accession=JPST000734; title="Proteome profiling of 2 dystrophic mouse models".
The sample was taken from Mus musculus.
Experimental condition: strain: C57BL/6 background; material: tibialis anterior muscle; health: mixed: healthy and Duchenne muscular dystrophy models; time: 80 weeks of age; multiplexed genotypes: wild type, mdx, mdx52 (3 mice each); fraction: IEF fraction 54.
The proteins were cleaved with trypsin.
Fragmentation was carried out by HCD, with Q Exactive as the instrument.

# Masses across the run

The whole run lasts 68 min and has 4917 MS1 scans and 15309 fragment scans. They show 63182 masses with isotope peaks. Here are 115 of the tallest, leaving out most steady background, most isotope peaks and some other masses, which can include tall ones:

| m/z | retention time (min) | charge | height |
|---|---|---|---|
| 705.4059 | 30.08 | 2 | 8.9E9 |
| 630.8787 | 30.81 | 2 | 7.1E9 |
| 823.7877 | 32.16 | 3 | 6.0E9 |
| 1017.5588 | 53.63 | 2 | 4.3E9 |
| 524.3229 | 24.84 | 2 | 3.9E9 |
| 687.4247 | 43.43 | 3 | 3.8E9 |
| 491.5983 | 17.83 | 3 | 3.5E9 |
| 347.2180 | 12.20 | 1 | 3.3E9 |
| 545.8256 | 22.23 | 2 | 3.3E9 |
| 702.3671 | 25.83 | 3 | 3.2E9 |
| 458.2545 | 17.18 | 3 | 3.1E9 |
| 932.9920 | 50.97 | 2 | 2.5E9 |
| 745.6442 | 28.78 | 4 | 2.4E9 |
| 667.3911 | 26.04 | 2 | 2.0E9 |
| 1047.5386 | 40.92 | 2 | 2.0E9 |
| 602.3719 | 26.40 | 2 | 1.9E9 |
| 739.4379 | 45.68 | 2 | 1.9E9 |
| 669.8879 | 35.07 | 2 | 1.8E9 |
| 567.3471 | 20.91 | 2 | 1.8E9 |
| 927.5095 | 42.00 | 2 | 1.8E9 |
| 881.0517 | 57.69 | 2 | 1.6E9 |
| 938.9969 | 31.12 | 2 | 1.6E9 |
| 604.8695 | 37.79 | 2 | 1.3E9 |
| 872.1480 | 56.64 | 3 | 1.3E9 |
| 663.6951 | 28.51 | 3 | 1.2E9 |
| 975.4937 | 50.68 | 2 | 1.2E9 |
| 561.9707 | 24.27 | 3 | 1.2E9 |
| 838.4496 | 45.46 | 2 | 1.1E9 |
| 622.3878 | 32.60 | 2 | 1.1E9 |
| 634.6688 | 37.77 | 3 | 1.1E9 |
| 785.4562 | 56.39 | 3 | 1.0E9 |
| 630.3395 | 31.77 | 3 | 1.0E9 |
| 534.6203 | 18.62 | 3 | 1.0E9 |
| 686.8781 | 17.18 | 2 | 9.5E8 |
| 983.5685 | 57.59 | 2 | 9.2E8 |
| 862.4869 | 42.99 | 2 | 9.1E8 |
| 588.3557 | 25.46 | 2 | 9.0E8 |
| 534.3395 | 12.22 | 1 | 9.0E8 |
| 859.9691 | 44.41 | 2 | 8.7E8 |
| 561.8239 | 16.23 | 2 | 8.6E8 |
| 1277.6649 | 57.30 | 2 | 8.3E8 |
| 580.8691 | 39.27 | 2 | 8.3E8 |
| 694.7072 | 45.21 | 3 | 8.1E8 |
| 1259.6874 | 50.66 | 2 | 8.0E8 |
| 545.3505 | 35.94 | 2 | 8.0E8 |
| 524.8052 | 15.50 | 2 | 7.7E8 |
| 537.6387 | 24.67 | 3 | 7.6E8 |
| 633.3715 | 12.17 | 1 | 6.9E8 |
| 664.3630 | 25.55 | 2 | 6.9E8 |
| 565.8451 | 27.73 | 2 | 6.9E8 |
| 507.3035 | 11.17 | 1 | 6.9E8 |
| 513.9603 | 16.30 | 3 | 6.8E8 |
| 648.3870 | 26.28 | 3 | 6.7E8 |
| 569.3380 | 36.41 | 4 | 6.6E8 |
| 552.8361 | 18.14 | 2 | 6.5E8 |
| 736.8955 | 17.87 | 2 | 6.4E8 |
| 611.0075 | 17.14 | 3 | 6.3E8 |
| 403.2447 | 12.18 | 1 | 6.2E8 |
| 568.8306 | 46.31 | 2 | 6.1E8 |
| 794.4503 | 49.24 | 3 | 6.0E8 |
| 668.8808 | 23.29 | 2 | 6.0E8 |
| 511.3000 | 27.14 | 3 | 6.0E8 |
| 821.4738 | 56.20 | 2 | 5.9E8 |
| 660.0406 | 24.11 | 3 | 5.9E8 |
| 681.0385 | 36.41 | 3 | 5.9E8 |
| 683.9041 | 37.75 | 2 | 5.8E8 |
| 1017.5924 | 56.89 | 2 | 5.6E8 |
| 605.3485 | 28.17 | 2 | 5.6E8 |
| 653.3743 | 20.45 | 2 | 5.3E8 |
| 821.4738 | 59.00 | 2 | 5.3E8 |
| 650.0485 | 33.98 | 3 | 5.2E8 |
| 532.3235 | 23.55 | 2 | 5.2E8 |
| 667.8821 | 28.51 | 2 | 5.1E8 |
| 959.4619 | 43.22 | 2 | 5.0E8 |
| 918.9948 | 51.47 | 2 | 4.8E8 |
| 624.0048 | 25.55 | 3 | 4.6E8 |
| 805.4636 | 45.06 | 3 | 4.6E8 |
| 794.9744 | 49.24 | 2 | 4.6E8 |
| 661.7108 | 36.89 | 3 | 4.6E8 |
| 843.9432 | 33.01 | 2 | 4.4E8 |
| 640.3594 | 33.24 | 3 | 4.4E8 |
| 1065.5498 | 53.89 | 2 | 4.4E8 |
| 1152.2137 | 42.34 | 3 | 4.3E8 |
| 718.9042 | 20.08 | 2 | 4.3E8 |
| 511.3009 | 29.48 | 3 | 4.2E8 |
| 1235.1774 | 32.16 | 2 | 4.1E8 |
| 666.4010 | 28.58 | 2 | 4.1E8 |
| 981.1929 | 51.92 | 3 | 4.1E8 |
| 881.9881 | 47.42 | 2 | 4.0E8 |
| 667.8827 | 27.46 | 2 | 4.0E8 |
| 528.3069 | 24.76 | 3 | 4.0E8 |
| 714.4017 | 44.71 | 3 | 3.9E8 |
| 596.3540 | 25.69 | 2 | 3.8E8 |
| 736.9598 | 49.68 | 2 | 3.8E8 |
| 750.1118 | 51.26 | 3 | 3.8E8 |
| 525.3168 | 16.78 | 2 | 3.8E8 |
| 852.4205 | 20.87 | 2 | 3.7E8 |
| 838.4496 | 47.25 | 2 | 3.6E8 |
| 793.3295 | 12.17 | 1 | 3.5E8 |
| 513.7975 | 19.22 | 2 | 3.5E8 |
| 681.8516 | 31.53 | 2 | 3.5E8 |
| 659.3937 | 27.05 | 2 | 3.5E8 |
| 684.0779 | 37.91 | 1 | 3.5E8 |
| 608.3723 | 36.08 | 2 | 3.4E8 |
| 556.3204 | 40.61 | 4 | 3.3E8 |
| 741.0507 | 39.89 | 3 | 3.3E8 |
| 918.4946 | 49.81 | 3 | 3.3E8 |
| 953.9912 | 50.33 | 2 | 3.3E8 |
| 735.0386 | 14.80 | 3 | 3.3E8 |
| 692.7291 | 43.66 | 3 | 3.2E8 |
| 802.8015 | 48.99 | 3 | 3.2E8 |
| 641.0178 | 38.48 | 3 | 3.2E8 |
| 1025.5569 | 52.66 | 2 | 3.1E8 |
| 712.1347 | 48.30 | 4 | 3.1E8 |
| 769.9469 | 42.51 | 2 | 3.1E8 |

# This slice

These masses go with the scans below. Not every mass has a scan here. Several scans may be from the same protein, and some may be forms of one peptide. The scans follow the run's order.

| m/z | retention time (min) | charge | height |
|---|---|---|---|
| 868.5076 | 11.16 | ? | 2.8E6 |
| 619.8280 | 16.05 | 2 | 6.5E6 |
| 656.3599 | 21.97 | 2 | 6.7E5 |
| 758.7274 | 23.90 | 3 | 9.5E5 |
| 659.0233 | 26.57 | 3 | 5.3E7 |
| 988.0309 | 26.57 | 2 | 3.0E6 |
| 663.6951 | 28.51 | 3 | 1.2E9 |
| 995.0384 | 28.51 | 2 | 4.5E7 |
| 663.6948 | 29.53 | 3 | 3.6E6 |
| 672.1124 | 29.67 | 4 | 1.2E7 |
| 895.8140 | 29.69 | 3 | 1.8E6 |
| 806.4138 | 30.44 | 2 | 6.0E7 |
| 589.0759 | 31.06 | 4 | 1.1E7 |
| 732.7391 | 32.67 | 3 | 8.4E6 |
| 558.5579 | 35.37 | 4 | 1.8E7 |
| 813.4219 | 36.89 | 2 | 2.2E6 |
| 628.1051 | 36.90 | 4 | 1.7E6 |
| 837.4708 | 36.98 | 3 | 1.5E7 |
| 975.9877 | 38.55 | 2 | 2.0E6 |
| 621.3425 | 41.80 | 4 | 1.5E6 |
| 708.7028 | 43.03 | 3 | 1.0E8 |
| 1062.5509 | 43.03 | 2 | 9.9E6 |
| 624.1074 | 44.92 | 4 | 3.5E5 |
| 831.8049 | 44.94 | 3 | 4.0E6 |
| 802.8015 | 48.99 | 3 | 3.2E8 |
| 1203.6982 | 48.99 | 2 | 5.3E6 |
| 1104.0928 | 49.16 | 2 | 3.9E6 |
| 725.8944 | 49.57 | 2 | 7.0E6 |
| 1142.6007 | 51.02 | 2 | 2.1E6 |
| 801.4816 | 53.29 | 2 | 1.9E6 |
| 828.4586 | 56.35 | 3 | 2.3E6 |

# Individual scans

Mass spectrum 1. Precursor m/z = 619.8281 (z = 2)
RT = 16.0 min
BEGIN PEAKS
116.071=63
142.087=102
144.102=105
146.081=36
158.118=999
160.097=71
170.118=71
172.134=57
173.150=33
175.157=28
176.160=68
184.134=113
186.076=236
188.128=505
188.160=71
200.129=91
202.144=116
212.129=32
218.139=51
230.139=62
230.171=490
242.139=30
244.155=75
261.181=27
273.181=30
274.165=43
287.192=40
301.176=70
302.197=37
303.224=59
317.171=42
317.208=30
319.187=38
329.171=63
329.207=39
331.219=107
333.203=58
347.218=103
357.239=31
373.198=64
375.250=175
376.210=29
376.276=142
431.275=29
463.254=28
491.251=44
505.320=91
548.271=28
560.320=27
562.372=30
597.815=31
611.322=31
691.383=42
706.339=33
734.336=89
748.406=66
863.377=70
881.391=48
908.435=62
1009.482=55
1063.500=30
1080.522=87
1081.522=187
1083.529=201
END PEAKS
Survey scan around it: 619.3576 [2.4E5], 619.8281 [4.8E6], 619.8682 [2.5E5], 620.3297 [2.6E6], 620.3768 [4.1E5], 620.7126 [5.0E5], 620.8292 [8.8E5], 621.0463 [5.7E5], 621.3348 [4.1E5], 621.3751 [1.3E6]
Peak assignments: y1 376.276 | y2 505.320 | y4 691.383 | y5 748.406 | y6 908.435 | b1 331.219 | b2 491.251 | b3 548.271 | b5 734.336 | b6 863.377 | a1 303.224 | a2 463.254 | a5 706.339 | intact tag 230.171
Proposed sequence: (tmt)-TC(cam)GGEEK(tmt)
Match probability: 0.90

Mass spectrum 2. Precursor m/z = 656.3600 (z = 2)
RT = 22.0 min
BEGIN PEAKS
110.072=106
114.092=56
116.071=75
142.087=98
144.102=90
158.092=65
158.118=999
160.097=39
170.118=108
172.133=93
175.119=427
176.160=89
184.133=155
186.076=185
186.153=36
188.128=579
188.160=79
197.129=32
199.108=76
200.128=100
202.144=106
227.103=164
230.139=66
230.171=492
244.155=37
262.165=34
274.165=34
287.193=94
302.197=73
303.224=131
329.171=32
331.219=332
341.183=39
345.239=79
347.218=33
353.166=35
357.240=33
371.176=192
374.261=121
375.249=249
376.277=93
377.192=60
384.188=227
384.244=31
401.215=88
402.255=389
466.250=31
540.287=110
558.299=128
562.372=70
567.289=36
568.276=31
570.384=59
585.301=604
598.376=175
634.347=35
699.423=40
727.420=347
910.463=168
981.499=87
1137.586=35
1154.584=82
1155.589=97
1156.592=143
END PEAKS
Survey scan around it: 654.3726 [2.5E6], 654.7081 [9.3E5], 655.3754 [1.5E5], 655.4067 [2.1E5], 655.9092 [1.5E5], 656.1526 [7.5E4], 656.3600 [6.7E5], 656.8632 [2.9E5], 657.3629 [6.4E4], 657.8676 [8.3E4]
Peak assignments: y1 175.119 | y3 401.215 | y5 585.301 | y8 910.463 | y9 981.499 | b1 331.219 | b2 402.255 | b4 598.376 | b5 727.420 | y1-NH3 158.092 | y3-NH3 384.188 | y5-H2O 567.289 | y5-NH3 568.276 | b2-H2O 384.244 | a1 303.224 | a2 374.261 | a4 570.384 | a5 699.423 | intact tag 230.171
Proposed sequence: (tmt)-TAPVEPSPER
Match probability: 0.99

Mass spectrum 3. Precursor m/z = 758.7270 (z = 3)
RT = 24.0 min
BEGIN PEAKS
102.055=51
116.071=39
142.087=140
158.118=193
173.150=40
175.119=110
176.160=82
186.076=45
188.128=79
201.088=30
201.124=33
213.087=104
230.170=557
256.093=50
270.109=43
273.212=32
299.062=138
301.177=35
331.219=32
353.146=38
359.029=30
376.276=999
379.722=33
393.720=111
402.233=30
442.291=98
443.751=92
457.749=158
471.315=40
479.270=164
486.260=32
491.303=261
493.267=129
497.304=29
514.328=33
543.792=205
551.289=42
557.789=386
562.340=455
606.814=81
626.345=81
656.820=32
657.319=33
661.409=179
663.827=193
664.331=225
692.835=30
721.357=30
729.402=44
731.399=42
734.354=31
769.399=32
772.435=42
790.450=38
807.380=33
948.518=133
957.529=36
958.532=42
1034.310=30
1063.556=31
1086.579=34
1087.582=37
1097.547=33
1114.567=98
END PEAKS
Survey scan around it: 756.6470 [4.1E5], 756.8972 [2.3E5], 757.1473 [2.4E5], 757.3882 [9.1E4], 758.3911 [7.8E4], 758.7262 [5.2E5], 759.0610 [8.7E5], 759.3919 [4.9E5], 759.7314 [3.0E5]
Peak assignments: y1 376.276 | y2 491.303 | y3 562.340 | y4 661.409 | y5 790.450 | y7 948.518 | y8 1063.556 | b2 514.328 | b4^2 393.720 | b5^2 457.749 | b6^2 493.267 | b7 1114.567 | b7^2 557.789 | b9^2 663.827 | b12^2 807.380 | y5-H2O 772.435 | b2-NH3 497.304 | b3-NH3 626.345 | b4-NH3 769.399 | b7-NH3 1097.547 | b11-NH3^2 734.354 | a7 1086.579 | int(AE) 201.088 | int(PD) 213.087 | int(PDG) 270.109 | E immonium 102.055 | intact tag 230.170 | b9^2 iso1 664.331 | a7 iso1 1087.582
Proposed sequence: (tmt)-QREE(me)QAEPDGTEVADK(tmt)
Match probability: 0.80
Not ruled out: (tmt)-QRE(me)EQAEPDGTEVADK(tmt) [0.10]
The fragments leave the site open.

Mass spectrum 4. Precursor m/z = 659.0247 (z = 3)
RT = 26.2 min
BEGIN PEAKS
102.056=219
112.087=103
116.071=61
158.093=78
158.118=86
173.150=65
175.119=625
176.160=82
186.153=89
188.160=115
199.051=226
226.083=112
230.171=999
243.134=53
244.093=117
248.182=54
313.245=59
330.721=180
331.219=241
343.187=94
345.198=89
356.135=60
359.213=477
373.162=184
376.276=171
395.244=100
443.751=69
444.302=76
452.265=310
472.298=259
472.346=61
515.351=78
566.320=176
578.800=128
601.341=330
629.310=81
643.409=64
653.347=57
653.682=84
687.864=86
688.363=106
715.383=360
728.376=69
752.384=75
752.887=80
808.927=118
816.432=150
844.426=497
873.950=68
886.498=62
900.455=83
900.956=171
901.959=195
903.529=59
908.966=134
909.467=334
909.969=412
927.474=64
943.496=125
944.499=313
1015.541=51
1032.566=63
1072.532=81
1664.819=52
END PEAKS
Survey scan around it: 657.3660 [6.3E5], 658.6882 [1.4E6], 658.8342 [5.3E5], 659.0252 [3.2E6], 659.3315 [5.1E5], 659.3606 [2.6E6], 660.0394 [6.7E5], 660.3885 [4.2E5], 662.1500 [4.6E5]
Peak assignments: y1 175.119 | y3^2 330.721 | y4^2 395.244 | y5 903.529 | y5^2 452.265 | y6 1032.566 | y7^2 566.320 | y9^2 687.864 | y10^2 752.384 | y11^2 808.927 | b1 359.213 | b2 472.298 | b3 601.341 | b4 715.383 | b5 844.426 | b6 943.496 | b7 1072.532 | y1-NH3 158.093 | y2-NH3 515.351 | y3-NH3 643.409 | y5-NH3 886.498 | y5-NH3^2 443.751 | y6-NH3 1015.541 | a1 331.219 | a2 444.302 | a5 816.432 | precursor-NH3^3 653.347 | int(EN-H2O) 226.083 | int(LE) 243.134 | int(EN) 244.093 | E immonium 102.056 | R-NH3 immonium 112.087 | intact tag 230.171 | precursor-NH3^3 iso1 653.682 | y9^2 iso1 688.363 | y10^2 iso1 752.887
Proposed sequence: (tmt)-ELENEVENEQK(tmt)R
Match probability: 0.99

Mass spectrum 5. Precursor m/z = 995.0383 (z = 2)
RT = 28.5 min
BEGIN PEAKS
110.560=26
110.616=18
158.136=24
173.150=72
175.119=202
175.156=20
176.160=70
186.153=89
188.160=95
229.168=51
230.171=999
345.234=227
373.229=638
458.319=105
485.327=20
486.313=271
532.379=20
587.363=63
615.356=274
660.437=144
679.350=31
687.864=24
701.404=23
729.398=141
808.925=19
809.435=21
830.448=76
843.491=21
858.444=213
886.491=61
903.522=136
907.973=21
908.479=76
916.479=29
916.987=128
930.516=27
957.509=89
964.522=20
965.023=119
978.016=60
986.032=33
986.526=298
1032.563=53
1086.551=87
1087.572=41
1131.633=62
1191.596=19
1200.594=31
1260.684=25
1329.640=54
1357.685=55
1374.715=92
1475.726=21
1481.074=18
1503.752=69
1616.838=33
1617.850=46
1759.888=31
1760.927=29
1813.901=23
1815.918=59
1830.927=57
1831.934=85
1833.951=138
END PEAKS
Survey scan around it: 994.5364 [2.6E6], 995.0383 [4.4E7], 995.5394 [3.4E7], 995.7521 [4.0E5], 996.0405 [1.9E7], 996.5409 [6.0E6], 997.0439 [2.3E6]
Relative to scan 4, this peptide measures about 14.01 Da heavier. Recurring here: scan 4's y1, y5, y6, y9^2 and y11^2. Moved by the same mass: scan 4's b1 to 373.229, b2 to 486.313, b3 to 615.356, b4 to 729.398, b5 to 858.444.
Peak assignments: y1 175.119 | y2 532.379 | y3 660.437 | y5 903.522 | y6 1032.563 | y7 1131.633 | y8 1260.684 | y9 1374.715 | y9^2 687.864 | y10 1503.752 | y11 1616.838 | y11^2 808.925 | b1 373.229 | b2 486.313 | b3 615.356 | b4 729.398 | b5 858.444 | b6 957.509 | b7 1086.551 | b8 1200.594 | b9 1329.640 | b11^2 907.973 | y5-NH3 886.491 | y9-NH3 1357.685 | y9-NH3^2 679.350 | a1 345.234 | a2 458.319 | a3 587.363 | a4 701.404 | a5 830.448 | precursor-H2O^2 986.032 | precursor-NH3^2 986.526 | intact tag 230.171 | y11 iso1 1617.850
Proposed sequence: (tmt)-E(me)LENEVENEQK(tmt)R
Match probability: 0.90

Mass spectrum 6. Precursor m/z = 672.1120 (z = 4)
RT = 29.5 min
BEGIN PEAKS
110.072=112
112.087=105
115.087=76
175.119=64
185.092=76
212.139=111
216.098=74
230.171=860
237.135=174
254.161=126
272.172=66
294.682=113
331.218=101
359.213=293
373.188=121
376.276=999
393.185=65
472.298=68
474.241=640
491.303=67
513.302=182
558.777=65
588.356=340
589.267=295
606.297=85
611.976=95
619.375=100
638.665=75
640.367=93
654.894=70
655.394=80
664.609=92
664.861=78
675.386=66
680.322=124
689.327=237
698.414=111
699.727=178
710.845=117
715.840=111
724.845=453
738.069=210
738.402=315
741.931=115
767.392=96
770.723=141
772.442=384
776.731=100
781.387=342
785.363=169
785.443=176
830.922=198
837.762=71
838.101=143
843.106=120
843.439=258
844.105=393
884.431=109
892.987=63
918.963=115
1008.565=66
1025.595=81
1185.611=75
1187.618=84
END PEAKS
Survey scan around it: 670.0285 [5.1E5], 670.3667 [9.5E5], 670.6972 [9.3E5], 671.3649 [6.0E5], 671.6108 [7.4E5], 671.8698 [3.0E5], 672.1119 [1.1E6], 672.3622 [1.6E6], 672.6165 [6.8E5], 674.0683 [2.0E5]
Peak assignments: y1 376.276 | y2 491.303 | y3 588.356 | y3^2 294.682 | y4 675.386 | y5 772.442 | y7 1025.595 | y7^2 513.302 | y9^2 619.375 | y10^2 654.894 | y11^2 698.414 | y12^2 741.931 | y13^2 785.443 | y15^2 892.987 | y18^3 699.727 | y19^3 738.069 | b1 359.213 | b2 474.241 | b3 589.267 | b4^2 373.188 | b8^2 558.777 | b11^2 689.327 | b12^2 724.845 | b13^2 781.387 | b14^2 830.922 | b16^3 638.665 | b20^3 770.723 | y7-NH3 1008.565 | b5-NH3 785.363 | b5-NH3^2 393.185 | b6-NH3 884.431 | b11-H2O^2 680.322 | b12-H2O^2 715.840 | a1 331.218 | int(PS) 185.092 | int(SQ) 216.098 | int(PR) 254.161 | R-NH3 immonium 112.087 | intact tag 230.171 | y10^2 iso1 655.394 | y19^3 iso1 738.402
Proposed sequence: (tmt)-EDDRGVSQSSSALVPRPSPN(deam)K(tmt)
Match probability: 0.99

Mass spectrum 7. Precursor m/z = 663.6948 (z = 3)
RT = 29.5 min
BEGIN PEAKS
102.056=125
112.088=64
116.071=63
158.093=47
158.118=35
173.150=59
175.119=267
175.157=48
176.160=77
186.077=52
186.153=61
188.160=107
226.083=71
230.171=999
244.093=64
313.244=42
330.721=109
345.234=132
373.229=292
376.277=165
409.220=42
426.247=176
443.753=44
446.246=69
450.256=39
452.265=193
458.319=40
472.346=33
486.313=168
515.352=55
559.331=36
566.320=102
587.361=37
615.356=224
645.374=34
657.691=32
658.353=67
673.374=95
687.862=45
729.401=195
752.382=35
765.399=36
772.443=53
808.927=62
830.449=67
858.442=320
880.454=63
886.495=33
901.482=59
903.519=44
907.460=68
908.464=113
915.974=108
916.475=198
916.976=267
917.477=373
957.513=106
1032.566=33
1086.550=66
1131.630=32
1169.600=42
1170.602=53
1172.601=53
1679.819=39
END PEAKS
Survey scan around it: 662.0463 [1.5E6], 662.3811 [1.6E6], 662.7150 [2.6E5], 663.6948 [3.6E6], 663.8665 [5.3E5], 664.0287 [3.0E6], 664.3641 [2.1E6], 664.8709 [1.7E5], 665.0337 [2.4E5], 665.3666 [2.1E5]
Same neutral mass as scan 5, at another charge. The peaks in common include that scan's b6, b7, y1, y5, y6, y7, y9^2 and y11^2.
Peak assignments: y1 175.119 | y3^2 330.721 | y5 903.519 | y5^2 452.265 | y6 1032.566 | y7 1131.630 | y7^2 566.320 | y9^2 687.862 | y10^2 752.382 | y11^2 808.927 | b1 373.229 | b2 486.313 | b3 615.356 | b4 729.401 | b5 858.442 | b6 957.513 | b7 1086.550 | y1-NH3 158.093 | y2-NH3 515.352 | y5-NH3 886.495 | y5-NH3^2 443.753 | a1 345.234 | a2 458.319 | a3 587.361 | a5 830.449 | precursor-H2O^3 657.691 | E immonium 102.056 | R-NH3 immonium 112.088 | intact tag 230.171
Proposed sequence: (tmt)-E(me)LENEVENEQK(tmt)R
Match probability: 0.90

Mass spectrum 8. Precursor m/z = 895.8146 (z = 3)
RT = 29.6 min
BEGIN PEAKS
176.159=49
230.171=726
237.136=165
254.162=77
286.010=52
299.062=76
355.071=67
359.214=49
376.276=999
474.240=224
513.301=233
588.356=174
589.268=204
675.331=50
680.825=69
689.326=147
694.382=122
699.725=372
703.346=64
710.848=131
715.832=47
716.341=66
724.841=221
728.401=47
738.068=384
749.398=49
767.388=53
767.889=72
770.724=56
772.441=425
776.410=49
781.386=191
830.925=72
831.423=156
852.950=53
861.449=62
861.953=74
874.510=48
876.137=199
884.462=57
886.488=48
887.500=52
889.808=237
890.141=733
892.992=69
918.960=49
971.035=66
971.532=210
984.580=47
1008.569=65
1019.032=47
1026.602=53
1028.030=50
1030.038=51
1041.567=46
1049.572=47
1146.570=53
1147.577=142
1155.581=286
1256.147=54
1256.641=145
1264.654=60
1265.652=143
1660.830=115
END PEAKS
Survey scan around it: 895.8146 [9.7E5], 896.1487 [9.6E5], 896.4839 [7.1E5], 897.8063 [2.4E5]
The same neutral mass as scan 6, at another charge and at about the same time. Shared peaks include that scan's b14^2, y1, y3, y5, y7^2, y15^2, y18^3 and y19^3.
Peak assignments: y1 376.276 | y3 588.356 | y5 772.441 | y7^2 513.301 | y15^2 892.992 | y17^2 971.035 | y18^3 699.725 | y19^3 738.068 | y20^3 776.410 | b1 359.214 | b2 474.240 | b3 589.268 | b11^2 689.326 | b12^2 724.841 | b13^2 781.386 | b14 1660.830 | b14^2 830.925 | b20^2 1155.581 | y7-NH3 1008.569 | b20-H2O^2 1146.570 | precursor-H2O^3 889.808 | precursor-NH3^3 890.141 | int(PR) 254.162 | intact tag 230.171
Proposed sequence: (tmt)-EDDRGVSQSSSALVPRPSPN(deam)K(tmt)
Match probability: 0.99

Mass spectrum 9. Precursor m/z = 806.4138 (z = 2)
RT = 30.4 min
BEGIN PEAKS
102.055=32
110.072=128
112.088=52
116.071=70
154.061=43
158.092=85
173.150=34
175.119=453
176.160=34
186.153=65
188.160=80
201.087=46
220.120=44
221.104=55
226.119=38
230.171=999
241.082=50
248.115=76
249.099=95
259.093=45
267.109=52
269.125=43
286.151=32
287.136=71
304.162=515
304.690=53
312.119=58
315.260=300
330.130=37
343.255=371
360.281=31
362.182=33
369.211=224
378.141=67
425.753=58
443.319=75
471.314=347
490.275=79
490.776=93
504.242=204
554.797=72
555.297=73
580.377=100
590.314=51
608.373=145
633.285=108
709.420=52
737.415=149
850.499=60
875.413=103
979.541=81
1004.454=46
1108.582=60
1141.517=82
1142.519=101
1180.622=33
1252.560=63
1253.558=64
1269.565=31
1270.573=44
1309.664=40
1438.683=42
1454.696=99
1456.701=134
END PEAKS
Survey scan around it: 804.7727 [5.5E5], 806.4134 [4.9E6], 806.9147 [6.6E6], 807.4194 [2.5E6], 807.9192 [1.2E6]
Peak assignments: y1 175.119 | y2 304.162 | y4 504.242 | y5 633.285 | y7 875.413 | y8 1004.454 | y9 1141.517 | y10 1269.565 | b1 343.255 | b2 471.314 | b3 608.373 | b4 737.415 | b5 850.499 | b5^2 425.753 | b6 979.541 | b6^2 490.275 | b7 1108.582 | b7^2 554.797 | b8^2 590.314 | y1-NH3 158.092 | y2-H2O 286.151 | y2-NH3 287.136 | a1 315.260 | a2 443.319 | a3 580.377 | a4 709.420 | int(EA) 201.087 | int(EE-H2O) 241.082 | int(HE-H2O) 249.099 | int(EE) 259.093 | int(HE) 267.109 | int(EEA-H2O) 312.119 | int(EEA) 330.130 | E immonium 102.055 | H immonium 110.072 | R-NH3 immonium 112.088 | intact tag 230.171 | b6^2 iso1 490.776 | b7^2 iso1 555.297 | y9 iso1 1142.519 | y10 iso1 1270.573
Proposed sequence: (tmt)-IQHELEEAEER
Match probability: 0.50
Not ruled out: (tmt)-LQHELEEAEER [0.50]
Leucine and isoleucine cannot be told apart here.

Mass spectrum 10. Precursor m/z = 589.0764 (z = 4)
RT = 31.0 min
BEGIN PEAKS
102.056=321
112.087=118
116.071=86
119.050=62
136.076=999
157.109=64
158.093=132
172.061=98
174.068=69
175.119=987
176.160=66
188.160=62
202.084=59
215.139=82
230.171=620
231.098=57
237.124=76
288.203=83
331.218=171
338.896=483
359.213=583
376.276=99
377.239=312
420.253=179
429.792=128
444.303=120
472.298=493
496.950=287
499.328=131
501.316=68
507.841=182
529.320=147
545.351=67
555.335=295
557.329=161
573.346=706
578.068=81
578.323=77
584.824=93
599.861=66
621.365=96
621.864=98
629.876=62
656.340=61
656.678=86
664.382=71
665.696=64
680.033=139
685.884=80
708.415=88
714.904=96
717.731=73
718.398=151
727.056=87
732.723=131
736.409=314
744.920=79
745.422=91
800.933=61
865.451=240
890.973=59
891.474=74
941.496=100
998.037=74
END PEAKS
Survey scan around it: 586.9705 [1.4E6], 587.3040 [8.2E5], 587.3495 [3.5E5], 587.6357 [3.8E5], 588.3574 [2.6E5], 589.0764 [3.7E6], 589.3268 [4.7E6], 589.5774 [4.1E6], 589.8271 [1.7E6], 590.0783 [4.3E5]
Peak assignments: y1 175.119 | y2 288.203 | y4 501.316 | y5^2 429.792 | y6^2 507.841 | y6^3 338.896 | y7^3 377.239 | y8^2 629.876 | y8^3 420.253 | y10^2 744.920 | y10^3 496.950 | y12^2 890.973 | y13^2 941.496 | y14^2 998.037 | y14^3 665.696 | b1 359.213 | b2 472.298 | b3 573.346 | b4 736.409 | b5 865.451 | b12^3 656.340 | b14^3 727.056 | y1-H2O 157.109 | y1-NH3 158.093 | y6-NH3^2 499.328 | y8-NH3^2 621.365 | y9-NH3^2 685.884 | y11-NH3^2 800.933 | b3-H2O 555.335 | b4-H2O 718.398 | a1 331.218 | a2 444.303 | a3 545.351 | a4 708.415 | precursor-NH3^4 584.824 | int(LT) 215.139 | int(Q(deam)T) 231.098 | E immonium 102.056 | R-NH3 immonium 112.087 | Y immonium 136.076 | intact tag 230.171 | y8-NH3^2 iso1 621.864 | b12^3 iso1 656.678 | y10^2 iso1 745.422 | y12^2 iso1 891.474
Proposed sequence: (tmt)-ELTYQ(deam)TEEDRK(tmt)NVLR
Match probability: 0.99

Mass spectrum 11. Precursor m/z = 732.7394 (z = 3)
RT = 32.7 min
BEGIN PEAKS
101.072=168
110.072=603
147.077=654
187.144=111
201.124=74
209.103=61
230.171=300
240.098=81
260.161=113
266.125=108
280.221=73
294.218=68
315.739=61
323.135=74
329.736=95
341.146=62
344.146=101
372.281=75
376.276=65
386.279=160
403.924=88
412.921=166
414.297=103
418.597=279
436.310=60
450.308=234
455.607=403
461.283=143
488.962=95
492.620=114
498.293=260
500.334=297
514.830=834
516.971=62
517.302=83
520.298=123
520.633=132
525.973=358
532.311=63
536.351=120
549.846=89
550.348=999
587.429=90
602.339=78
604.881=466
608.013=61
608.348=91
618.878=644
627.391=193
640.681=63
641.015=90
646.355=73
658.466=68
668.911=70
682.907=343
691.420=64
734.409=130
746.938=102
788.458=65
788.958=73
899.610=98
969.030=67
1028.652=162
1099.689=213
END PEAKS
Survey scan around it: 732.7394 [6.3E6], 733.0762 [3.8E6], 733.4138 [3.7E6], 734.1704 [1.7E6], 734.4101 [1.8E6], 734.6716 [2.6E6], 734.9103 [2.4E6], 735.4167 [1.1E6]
Peak assignments: y1 147.077 | y2 260.161 | b1 587.429 | b1^2 294.218 | b2 658.466 | b2^2 329.736 | b3^2 386.279 | b4 899.610 | b4^2 450.308 | b5 1028.652 | b5^2 514.830 | b6 1099.689 | b6^2 550.348 | b7^2 618.878 | b8^2 682.907 | b9^2 746.938 | b13^2 969.030 | b10-H2O^2 788.458 | int(AH) 209.103 | int(HQ) 266.125 | int(LDD) 344.146 | Q immonium 101.072 | H immonium 110.072 | intact tag 230.171 | b10-H2O^2 iso1 788.958
Proposed sequence: (tmt)-K(tmt)ALQEAHQQTLDDLQ
Match probability: 0.99

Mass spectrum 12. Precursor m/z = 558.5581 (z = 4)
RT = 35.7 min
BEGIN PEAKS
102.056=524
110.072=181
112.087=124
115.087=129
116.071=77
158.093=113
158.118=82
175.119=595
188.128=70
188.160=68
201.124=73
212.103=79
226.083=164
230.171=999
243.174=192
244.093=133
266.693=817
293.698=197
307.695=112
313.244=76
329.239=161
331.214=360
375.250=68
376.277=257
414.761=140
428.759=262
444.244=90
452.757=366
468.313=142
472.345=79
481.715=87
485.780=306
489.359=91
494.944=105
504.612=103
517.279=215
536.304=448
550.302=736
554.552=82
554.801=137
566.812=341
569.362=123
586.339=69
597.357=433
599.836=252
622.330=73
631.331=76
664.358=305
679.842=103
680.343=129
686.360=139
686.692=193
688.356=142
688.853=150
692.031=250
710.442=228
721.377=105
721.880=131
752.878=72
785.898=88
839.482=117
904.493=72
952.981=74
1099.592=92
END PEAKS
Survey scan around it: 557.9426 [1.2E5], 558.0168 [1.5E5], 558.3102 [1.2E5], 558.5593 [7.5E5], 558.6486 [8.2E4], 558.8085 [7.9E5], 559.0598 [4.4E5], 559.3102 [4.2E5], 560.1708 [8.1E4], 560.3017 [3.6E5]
Peak assignments: y1 175.119 | y2^2 266.693 | y3^2 331.214 | y5^2 452.757 | y6^2 517.279 | y7^2 566.812 | y8^2 631.331 | y9^2 688.356 | y10^2 752.878 | b1 329.239 | b2^2 243.174 | b3^2 307.695 | b5^2 428.759 | b6^2 485.780 | b7 1099.592 | b7^2 550.302 | b8^2 599.836 | b9^2 664.358 | b10^2 721.377 | b11^2 785.898 | y1-NH3 158.093 | y5-NH3^2 444.244 | y8-H2O^2 622.330 | y9-NH3^2 679.842 | b2-NH3 468.313 | b3-NH3 597.357 | b4-NH3 710.442 | b5-NH3 839.482 | int(EN-H2O) 226.083 | int(EN) 244.093 | E immonium 102.056 | R-NH3 immonium 112.087 | intact tag 230.171 | y9-NH3^2 iso1 680.343 | y9^2 iso1 688.853 | b10^2 iso1 721.880
Proposed sequence: (tmt)-VRELENEVENEQ(deam)K(tmt)R
Match probability: 0.95

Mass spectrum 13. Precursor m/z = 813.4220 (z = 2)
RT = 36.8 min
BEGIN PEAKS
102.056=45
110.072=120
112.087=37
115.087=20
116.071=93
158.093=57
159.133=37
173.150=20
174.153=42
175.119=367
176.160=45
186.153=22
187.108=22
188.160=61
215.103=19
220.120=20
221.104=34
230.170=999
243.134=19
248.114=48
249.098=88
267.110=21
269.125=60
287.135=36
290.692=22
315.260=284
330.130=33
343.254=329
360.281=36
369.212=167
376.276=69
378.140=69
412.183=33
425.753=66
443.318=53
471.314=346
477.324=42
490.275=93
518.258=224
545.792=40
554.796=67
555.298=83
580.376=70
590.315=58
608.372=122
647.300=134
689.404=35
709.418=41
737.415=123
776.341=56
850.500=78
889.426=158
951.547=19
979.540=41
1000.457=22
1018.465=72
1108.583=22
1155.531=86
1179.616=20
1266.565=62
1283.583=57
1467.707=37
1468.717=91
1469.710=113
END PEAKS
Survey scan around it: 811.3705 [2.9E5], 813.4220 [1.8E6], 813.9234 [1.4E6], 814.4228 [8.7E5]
Peak assignments: y1 175.119 | y4 518.258 | y5 647.300 | y6 776.341 | y7 889.426 | y8 1018.465 | y9 1155.531 | y10 1283.583 | b1 343.254 | b2 471.314 | b3 608.372 | b4 737.415 | b5 850.500 | b5^2 425.753 | b6 979.540 | b6^2 490.275 | b7 1108.583 | b7^2 554.796 | b8 1179.616 | b8^2 590.315 | y1-NH3 158.093 | y2-NH3 287.135 | y8-H2O 1000.457 | y10-NH3 1266.565 | b7-H2O^2 545.792 | a1 315.260 | a2 443.318 | a3 580.376 | a4 709.418 | a6 951.547 | int(AE(me)-CO) 187.108 | int(AE(me)) 215.103 | int(EL) 243.134 | int(HE-H2O) 249.098 | int(HE) 267.110 | int(EEA) 330.130 | E immonium 102.056 | H immonium 110.072 | R-NH3 immonium 112.087 | intact tag 230.170 | b7^2 iso1 555.298
Proposed sequence: (tmt)-IQHELEEAE(me)ER
Match probability: 0.40
Not ruled out: (tmt)-LQHELEEAE(me)ER [0.40]
Leucine and isoleucine cannot be told apart here.

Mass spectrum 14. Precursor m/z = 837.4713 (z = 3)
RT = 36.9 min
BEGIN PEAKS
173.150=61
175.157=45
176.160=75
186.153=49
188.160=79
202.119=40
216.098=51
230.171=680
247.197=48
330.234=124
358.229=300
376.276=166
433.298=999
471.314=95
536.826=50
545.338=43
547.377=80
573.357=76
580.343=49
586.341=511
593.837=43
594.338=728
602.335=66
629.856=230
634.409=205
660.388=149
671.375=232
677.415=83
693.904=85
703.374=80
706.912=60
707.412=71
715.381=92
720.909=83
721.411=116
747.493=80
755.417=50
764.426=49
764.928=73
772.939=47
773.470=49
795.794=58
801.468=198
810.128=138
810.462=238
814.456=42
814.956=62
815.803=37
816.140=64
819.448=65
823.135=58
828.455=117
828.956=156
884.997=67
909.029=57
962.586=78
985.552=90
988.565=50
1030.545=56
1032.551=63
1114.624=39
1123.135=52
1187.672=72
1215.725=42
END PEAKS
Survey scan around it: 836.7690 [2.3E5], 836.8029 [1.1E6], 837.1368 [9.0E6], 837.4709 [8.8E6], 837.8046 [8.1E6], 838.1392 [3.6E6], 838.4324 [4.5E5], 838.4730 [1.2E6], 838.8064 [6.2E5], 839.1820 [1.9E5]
Peak assignments: y1 376.276 | y2 433.298 | b1 358.229 | b2 471.314 | b3 586.341 | b4 715.381 | b5^2 536.826 | b6 1187.672 | b6^2 594.338 | b7^2 629.856 | b8^2 703.374 | y7-NH3 988.565 | b14-NH3^2 1030.545 | a1 330.234 | precursor-CH4SO^3 815.803 | int(DEK(tmt)) 602.335 | intact tag 230.171 | precursor-CH4SO^3 iso1 816.140
Proposed sequence: (tmt)-QLDEK(tmt)DAM(ox)VSQ(deam)LSRGK(tmt) isolated at M+1
Match probability: 0.85

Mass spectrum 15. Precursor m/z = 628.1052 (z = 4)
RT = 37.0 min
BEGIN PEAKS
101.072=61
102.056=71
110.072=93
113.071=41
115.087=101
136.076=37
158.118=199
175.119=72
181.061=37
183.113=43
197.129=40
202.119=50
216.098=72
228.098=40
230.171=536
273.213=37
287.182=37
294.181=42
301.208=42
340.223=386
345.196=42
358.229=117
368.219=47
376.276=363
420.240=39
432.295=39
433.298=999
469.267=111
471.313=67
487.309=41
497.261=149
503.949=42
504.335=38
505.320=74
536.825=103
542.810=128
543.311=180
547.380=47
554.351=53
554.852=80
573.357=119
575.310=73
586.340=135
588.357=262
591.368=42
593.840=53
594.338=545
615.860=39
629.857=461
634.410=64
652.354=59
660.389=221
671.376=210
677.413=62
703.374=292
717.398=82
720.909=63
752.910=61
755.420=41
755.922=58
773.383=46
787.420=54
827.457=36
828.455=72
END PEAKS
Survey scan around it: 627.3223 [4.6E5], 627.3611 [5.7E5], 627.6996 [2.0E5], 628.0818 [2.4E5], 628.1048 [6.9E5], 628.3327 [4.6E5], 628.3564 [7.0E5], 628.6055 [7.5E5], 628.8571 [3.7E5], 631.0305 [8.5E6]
Peak assignments: y1 376.276 | y2 433.298 | b1 358.229 | b2 471.313 | b3 586.340 | b5^2 536.825 | b6^2 594.338 | b7^2 629.857 | b8^2 703.374 | b9^2 752.910 | b10-H2O^2 787.420 | int(EK(tmt)) 487.309 | Q immonium 101.072 | E immonium 102.056 | intact tag 230.171
Proposed sequence: (tmt)-QLDEK(tmt)DAM(ox)VSQ(deam)LSRGK(tmt)
Match probability: 0.70
Not ruled out: (tmt)-QLDEK(tmt)DAM(ox)VSQLSRGK(tmt) isolated at M+1 [0.15]
Either deamidation, or the instrument picked a heavier isotope.

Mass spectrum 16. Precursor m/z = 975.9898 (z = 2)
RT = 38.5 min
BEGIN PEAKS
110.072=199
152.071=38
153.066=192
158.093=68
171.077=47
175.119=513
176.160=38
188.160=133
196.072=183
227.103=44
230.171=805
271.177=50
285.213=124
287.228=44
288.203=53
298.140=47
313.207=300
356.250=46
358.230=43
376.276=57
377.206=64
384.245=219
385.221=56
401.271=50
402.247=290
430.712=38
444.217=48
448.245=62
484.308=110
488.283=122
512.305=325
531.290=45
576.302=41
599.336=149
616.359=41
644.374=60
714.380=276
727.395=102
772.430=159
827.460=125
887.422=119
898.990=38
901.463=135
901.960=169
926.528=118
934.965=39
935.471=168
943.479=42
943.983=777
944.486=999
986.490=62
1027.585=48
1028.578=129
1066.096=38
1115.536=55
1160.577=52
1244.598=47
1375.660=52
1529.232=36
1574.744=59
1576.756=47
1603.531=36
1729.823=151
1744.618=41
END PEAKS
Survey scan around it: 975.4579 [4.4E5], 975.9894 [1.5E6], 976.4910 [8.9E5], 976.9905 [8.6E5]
Peak assignments: y1 175.119 | y2 288.203 | y3 402.247 | y4 531.290 | y5 644.374 | y6 772.430 | y9 1160.577 | y11 1375.660 | b1 377.206 | b2 448.245 | b3 576.302 | y1-NH3 158.093 | y2-NH3 271.177 | y3-NH3 385.221 | b2-CH4SO 384.245 | b3-CH4SO 512.305 | b4-CH4SO 599.336 | b5-CH4SO 727.395 | b6-CH4SO 887.422 | b7-CH4SO 986.490 | b8-CH4SO 1115.536 | precursor-CH4SO^2 943.983 | intact tag 230.171 | precursor-CH4SO^2 iso1 944.486
Proposed sequence: (tmt)-M(ox)AQSQC(cam)VEQLENLR
Match probability: 0.99

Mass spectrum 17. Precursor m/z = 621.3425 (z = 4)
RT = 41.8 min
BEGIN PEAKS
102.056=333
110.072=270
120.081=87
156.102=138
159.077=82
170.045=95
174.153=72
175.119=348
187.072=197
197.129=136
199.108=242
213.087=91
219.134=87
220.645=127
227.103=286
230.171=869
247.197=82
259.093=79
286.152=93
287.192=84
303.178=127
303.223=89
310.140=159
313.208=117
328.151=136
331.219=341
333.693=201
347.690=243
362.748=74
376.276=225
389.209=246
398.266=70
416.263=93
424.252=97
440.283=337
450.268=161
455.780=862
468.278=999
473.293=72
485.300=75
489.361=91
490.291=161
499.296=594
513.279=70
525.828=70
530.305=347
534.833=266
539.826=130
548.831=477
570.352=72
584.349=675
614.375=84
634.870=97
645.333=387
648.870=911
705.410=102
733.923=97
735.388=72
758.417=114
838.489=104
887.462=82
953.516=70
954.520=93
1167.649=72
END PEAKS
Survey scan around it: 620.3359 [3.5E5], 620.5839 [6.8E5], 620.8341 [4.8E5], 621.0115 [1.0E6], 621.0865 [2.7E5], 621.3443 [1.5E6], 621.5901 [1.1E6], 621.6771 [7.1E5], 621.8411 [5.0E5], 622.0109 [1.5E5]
Peak assignments: y1 175.119 | y2 303.178 | y3 416.263 | y4 530.305 | y5 645.333 | y6 758.417 | b2^2 362.748 | b3^2 398.266 | b4^2 455.780 | b5^2 499.296 | b6^2 548.831 | b7^2 584.349 | b8^2 648.870 | b9^2 705.410 | b10^2 733.923 | y2-NH3 286.152 | y4-NH3 513.279 | b5-H2O^2 490.291 | b6-H2O^2 539.826 | int(AD-CO) 159.077 | int(AD) 187.072 | E immonium 102.056 | H immonium 110.072 | intact tag 230.171
Proposed sequence: (tmt)-K(tmt)HADSVAELGEQIDNLQR isolated at M+1
Match probability: 0.65
Not ruled out: (tmt)-K(tmt)HADSVAELGEQ(deam)IDNLQR [0.25]
Either deamidation, or the instrument picked a heavier isotope.

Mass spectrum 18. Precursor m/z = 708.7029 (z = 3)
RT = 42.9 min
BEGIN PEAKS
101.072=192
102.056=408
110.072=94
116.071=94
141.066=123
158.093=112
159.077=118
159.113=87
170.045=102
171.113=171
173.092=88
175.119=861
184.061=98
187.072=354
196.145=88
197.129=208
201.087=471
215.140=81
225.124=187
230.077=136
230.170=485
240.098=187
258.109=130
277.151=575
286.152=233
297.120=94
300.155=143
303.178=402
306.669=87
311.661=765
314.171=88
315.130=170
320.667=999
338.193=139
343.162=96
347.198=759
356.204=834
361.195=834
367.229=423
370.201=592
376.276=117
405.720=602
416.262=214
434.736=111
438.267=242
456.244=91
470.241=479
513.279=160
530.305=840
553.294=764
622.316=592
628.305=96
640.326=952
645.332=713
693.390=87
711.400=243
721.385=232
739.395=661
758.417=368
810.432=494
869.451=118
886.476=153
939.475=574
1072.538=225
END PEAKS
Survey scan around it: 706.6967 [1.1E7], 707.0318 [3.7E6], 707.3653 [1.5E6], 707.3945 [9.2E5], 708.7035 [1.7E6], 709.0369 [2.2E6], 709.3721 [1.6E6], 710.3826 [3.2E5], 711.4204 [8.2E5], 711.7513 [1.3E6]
Peak assignments: y1 175.119 | y2 303.178 | y3 416.262 | y4 530.305 | y5 645.332 | y6 758.417 | y7 886.476 | y9 1072.538 | b1 367.229 | b2 438.267 | b3 553.294 | b3^2 277.151 | b4 640.326 | b4^2 320.667 | b5 739.395 | b5^2 370.201 | b6 810.432 | b6^2 405.720 | b7 939.475 | b7^2 470.241 | y1-NH3 158.093 | y2-NH3 286.152 | y4-NH3 513.279 | y5-NH3 628.305 | y7-NH3 869.451 | y7-H2O^2 434.736 | b4-H2O 622.316 | b4-H2O^2 311.661 | b5-H2O 721.385 | b5-H2O^2 361.195 | a5 711.400 | int(AD-CO) 159.077 | int(VA) 171.113 | int(AE-CO) 173.092 | int(AD) 187.072 | int(AE) 201.087 | int(DN) 230.077 | int(EQ-H2O) 240.098 | int(EQ) 258.109 | int(GEQ-H2O) 297.120 | int(VAE) 300.155 | int(AEL) 314.171 | int(GEQ) 315.130 | int(IDN) 343.162 | int(IDNL) 456.244 | Q immonium 101.072 | E immonium 102.056 | H immonium 110.072 | intact tag 230.170
Proposed sequence: (tmt)-HADSVAELGEQIDNLQR
Match probability: 0.99

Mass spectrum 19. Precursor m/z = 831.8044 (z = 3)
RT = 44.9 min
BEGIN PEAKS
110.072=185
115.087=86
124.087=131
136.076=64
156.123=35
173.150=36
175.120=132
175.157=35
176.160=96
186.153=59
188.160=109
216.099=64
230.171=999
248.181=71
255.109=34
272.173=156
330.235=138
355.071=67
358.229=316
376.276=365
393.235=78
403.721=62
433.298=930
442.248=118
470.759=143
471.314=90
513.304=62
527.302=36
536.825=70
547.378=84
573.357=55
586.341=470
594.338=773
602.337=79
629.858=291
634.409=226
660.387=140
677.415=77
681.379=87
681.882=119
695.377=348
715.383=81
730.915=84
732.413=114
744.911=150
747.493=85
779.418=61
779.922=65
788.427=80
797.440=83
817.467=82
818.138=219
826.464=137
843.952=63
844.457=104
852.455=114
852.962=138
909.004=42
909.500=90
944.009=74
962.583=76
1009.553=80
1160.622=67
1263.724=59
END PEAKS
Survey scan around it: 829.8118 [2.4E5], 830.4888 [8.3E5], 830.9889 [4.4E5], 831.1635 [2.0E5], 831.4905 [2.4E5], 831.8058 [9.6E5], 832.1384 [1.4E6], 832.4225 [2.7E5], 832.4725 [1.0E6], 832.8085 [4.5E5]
Peak assignments: y1 376.276 | y2 433.298 | y4 677.415 | b1 358.229 | b2 471.314 | b3 586.341 | b4 715.383 | b5^2 536.825 | b6^2 594.338 | b7^2 629.858 | b8^2 695.377 | b9^2 744.911 | b10^2 788.427 | b11^2 852.455 | b12^2 909.004 | y3-NH3 573.357 | y4-NH3 660.387 | b10-H2O^2 779.418 | b13-NH3^2 944.009 | a1 330.235 | int(SQ) 216.099 | int(DEK(tmt)) 602.337 | intact tag 230.171 | b10-H2O^2 iso1 779.922 | b11^2 iso1 852.962 | b12^2 iso1 909.500
Proposed sequence: (tmt)-QLDEK(tmt)DAMVSQLSR(cit)GK(tmt)
Match probability: 0.90

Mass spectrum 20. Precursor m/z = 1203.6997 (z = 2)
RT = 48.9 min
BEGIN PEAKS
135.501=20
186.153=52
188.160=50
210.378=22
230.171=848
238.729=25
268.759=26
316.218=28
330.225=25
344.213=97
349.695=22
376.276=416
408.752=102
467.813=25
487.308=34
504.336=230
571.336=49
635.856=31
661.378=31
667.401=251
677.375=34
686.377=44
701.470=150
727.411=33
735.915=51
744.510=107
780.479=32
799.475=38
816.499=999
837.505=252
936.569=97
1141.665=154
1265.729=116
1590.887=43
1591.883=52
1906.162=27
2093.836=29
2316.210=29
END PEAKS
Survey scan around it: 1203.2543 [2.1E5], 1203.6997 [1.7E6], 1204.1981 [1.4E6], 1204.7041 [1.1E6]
Peak assignments: y1 376.276 | y2 504.336 | y3 667.401 | y4 780.479 | y5 837.505 | y6 936.569 | y9 1265.729 | y12 1590.887 | b1 344.213 | b2 701.470 | b3 816.499 | b6 1141.665 | b7^2 635.856 | b8^2 686.377 | b9^2 735.915 | y2-NH3 487.308 | b3-NH3 799.475 | b8-H2O^2 677.375 | b9-NH3^2 727.411 | a1 316.218 | intact tag 230.171 | y12 iso1 1591.883
Proposed sequence: (tmt)-NK(tmt)DPLN(deam)ETVVGLYQK(tmt)
Match probability: 0.98

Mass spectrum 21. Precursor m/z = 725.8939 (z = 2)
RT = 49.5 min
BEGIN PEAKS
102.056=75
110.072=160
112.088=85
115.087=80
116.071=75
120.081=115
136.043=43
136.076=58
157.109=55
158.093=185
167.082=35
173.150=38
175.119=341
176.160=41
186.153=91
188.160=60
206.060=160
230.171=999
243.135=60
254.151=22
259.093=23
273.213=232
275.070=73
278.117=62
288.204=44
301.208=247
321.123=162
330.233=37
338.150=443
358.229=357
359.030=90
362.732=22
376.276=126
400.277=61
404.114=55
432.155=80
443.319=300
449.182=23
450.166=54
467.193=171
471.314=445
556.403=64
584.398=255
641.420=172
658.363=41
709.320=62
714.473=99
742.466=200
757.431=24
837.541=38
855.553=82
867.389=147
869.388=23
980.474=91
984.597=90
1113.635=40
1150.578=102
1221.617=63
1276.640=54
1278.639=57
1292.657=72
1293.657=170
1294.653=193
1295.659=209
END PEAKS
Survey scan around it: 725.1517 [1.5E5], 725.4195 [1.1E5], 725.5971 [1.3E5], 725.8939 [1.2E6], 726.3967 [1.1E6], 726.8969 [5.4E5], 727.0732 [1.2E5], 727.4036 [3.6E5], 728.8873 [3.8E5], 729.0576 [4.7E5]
Peak assignments: y1 175.119 | y2 338.150 | y3 467.193 | y5 709.320 | y7 867.389 | y8 980.474 | y10 1150.578 | b1 301.208 | b2 358.229 | b3 471.314 | b4 584.398 | b5 641.420 | b6 742.466 | b7 855.553 | b8 984.597 | b9 1113.635 | y1-H2O 157.109 | y1-NH3 158.093 | y2-NH3 321.123 | y3-H2O 449.182 | y3-NH3 450.166 | b7-H2O 837.541 | a1 273.213 | a2 330.233 | a3 443.319 | a4 556.403 | a6 714.473 | int(LE) 243.135 | int(EE) 259.093 | E immonium 102.056 | R-NH3 immonium 112.088 | intact tag 230.171
Proposed sequence: (tmt)-AGLLGTLEEM(diox)R
Match probability: 0.90

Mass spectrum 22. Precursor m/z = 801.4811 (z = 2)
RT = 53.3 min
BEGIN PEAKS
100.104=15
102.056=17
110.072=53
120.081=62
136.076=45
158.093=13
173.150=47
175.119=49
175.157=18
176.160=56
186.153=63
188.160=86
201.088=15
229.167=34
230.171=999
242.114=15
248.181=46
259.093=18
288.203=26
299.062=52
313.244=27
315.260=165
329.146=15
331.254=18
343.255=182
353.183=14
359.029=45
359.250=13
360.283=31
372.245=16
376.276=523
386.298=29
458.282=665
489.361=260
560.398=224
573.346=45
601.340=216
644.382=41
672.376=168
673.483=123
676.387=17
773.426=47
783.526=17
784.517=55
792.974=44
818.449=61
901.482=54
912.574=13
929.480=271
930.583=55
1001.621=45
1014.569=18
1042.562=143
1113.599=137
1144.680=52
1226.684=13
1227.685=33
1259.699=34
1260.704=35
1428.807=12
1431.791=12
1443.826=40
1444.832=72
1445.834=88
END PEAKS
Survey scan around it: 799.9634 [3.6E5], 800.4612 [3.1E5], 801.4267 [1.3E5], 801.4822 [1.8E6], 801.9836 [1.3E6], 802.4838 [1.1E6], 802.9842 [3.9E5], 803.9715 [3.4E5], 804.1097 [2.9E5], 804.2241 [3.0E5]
Peak assignments: y1 376.276 | y2 489.361 | y3 560.398 | y4 673.483 | y6 930.583 | y7 1001.621 | y8 1144.680 | y9 1259.699 | b1 343.255 | b2 458.282 | b3 601.340 | b4 672.376 | b6 929.480 | b7 1042.562 | b8 1113.599 | b9 1226.684 | y1-NH3 359.250 | y5-NH3 784.517 | y6-H2O 912.574 | a1 315.260 | a3 573.346 | a4 644.382 | a6 901.482 | a7 1014.569 | precursor-NH3^2 792.974 | int(AE) 201.088 | int(DE(me)) 259.093 | int(AEQ) 329.146 | E immonium 102.056 | intact tag 230.171 | y9 iso1 1260.704
Proposed sequence: (tmt)-LDE(me)AEQLALK(tmt)
Match probability: 0.45
Not ruled out: (tmt)-LDE(me)AEQIALK(tmt) [0.45]
Leucine and isoleucine cannot be told apart here.

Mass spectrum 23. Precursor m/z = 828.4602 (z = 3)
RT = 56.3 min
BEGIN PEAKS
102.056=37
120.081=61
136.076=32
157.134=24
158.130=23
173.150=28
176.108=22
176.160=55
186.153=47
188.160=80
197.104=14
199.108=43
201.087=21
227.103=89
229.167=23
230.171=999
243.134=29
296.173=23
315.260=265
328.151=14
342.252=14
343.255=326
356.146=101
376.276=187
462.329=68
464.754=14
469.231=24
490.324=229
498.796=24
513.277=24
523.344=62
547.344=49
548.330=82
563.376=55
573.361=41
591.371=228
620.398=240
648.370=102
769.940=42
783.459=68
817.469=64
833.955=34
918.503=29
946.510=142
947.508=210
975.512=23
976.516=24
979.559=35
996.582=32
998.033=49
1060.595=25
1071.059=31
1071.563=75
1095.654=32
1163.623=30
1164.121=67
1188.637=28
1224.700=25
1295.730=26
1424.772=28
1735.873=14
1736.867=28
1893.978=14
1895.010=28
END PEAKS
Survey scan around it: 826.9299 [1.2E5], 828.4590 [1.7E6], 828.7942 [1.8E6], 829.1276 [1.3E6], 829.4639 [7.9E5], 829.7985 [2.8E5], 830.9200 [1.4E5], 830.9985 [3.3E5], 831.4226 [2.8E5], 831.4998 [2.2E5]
Peak assignments: y1 376.276 | y2 523.344 | y3 620.398 | y4 783.459 | y6 996.582 | y6^2 498.796 | y7 1095.654 | y7^2 548.330 | y8 1224.700 | y9 1295.730 | y9^2 648.370 | y10 1424.772 | y12^2 833.955 | y16^2 1071.059 | b1 343.255 | b2 490.324 | b3 591.371 | b5 817.469 | b6 946.510 | b8 1188.637 | y6-NH3 979.559 | b3-H2O 573.361 | a1 315.260 | a2 462.329 | a3 563.376 | int(TP) 199.108 | int(EA) 201.087 | int(PE) 227.103 | int(EL) 243.134 | int(TPE) 328.151 | int(PEE) 356.146 | int(PEEL) 469.231 | E immonium 102.056 | F immonium 120.081 | Y immonium 136.076 | intact tag 230.171 | y16^2 iso1 1071.563
Proposed sequence: (tmt)-IFTPEELEAEVGRYPFK(tmt)
Match probability: 0.99

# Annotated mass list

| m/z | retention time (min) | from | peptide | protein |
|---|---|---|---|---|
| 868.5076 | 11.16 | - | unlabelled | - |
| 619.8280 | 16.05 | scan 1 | (tmt)-TC(cam)GGEEK(tmt) | Phkb |
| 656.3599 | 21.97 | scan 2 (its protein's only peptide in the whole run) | (tmt)-TAPVEPSPER | Cnst (rests on one peptide) |
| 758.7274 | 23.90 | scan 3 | (tmt)-QREE(me)QAEPDGTEVADK(tmt) (site uncertain) | Myh4 (or a close relative) |
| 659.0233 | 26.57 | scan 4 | (tmt)-ELENEVENEQK(tmt)R | Myh4 |
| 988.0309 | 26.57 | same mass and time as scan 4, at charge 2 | (tmt)-ELENEVENEQK(tmt)R | Myh4 |
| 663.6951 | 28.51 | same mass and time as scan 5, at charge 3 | (tmt)-E(me)LENEVENEQK(tmt)R | Myh4 |
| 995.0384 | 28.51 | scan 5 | (tmt)-E(me)LENEVENEQK(tmt)R | Myh4 |
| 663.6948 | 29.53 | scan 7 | (tmt)-E(me)LENEVENEQK(tmt)R | Myh4 |
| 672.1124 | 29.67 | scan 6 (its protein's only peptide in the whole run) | (tmt)-EDDRGVSQSSSALVPRPSPN(deam)K(tmt) | Jph1 (rests on one peptide) |
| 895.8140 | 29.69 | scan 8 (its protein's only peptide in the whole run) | (tmt)-EDDRGVSQSSSALVPRPSPN(deam)K(tmt) | Jph1 (rests on one peptide) |
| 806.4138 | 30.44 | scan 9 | (tmt)-IQHELEEAEER (I or L uncertain) | Myh4 (or a close relative) |
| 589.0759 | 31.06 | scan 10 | (tmt)-ELTYQ(deam)TEEDRK(tmt)NVLR | Myh4 (or a close relative) |
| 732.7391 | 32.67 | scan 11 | (tmt)-K(tmt)ALQEAHQQTLDDLQ | Myh4 (or a close relative) |
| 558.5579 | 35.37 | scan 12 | (tmt)-VRELENEVENEQ(deam)K(tmt)R | Myh4 |
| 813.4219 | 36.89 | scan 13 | (tmt)-IQHELEEAE(me)ER (I or L uncertain) | Myh4 (or a close relative) |
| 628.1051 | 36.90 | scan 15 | (tmt)-QLDEK(tmt)DAM(ox)VSQ(deam)LSRGK(tmt) (uncertain) | Myh4 |
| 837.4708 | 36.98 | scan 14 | (tmt)-QLDEK(tmt)DAM(ox)VSQ(deam)LSRGK(tmt) isolated at M+1 | Myh4 |
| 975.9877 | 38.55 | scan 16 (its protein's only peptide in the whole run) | (tmt)-M(ox)AQSQC(cam)VEQLENLR | Map3k7cl (rests on one peptide) |
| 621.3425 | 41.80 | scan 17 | (tmt)-K(tmt)HADSVAELGEQIDNLQR isolated at M+1 (uncertain) | Myh4 (or a close relative) |
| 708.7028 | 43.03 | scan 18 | (tmt)-HADSVAELGEQIDNLQR | Myh4 (or a close relative) |
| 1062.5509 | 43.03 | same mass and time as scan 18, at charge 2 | (tmt)-HADSVAELGEQIDNLQR | Myh4 (or a close relative) |
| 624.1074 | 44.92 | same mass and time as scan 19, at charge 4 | (tmt)-QLDEK(tmt)DAMVSQLSR(cit)GK(tmt) | Myh4 |
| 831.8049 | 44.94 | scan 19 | (tmt)-QLDEK(tmt)DAMVSQLSR(cit)GK(tmt) | Myh4 |
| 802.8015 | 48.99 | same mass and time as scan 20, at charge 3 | (tmt)-NK(tmt)DPLN(deam)ETVVGLYQK(tmt) | Myh4 (or a close relative) |
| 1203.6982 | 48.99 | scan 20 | (tmt)-NK(tmt)DPLN(deam)ETVVGLYQK(tmt) | Myh4 (or a close relative) |
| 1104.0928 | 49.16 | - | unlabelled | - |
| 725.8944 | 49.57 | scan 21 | (tmt)-AGLLGTLEEM(diox)R | Myh4 (or a close relative) |
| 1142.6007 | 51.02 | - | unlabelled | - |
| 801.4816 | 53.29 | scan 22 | (tmt)-LDE(me)AEQLALK(tmt) (I or L uncertain) | Myh4 (or a close relative) |
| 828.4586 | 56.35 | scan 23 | (tmt)-IFTPEELEAEVGRYPFK(tmt) | Hspa13 |

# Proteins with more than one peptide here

- Scans 3, 4, 5, 7, 9, 10, 11, 12, 13, 14, 15, 17, 18, 19, 20, 21 and 22: 12 peptides of Myosin-4 (Myh4, Q5SX39). These scans cover residues 371-386, 600-614, 771-781, 1001-1015, 1199-1216, 1294-1309, 1801-1810, 1823-1836, 1853-1867 and 1903-1913 of its 1939 residues. 9 of the peptides could also come from a close relative.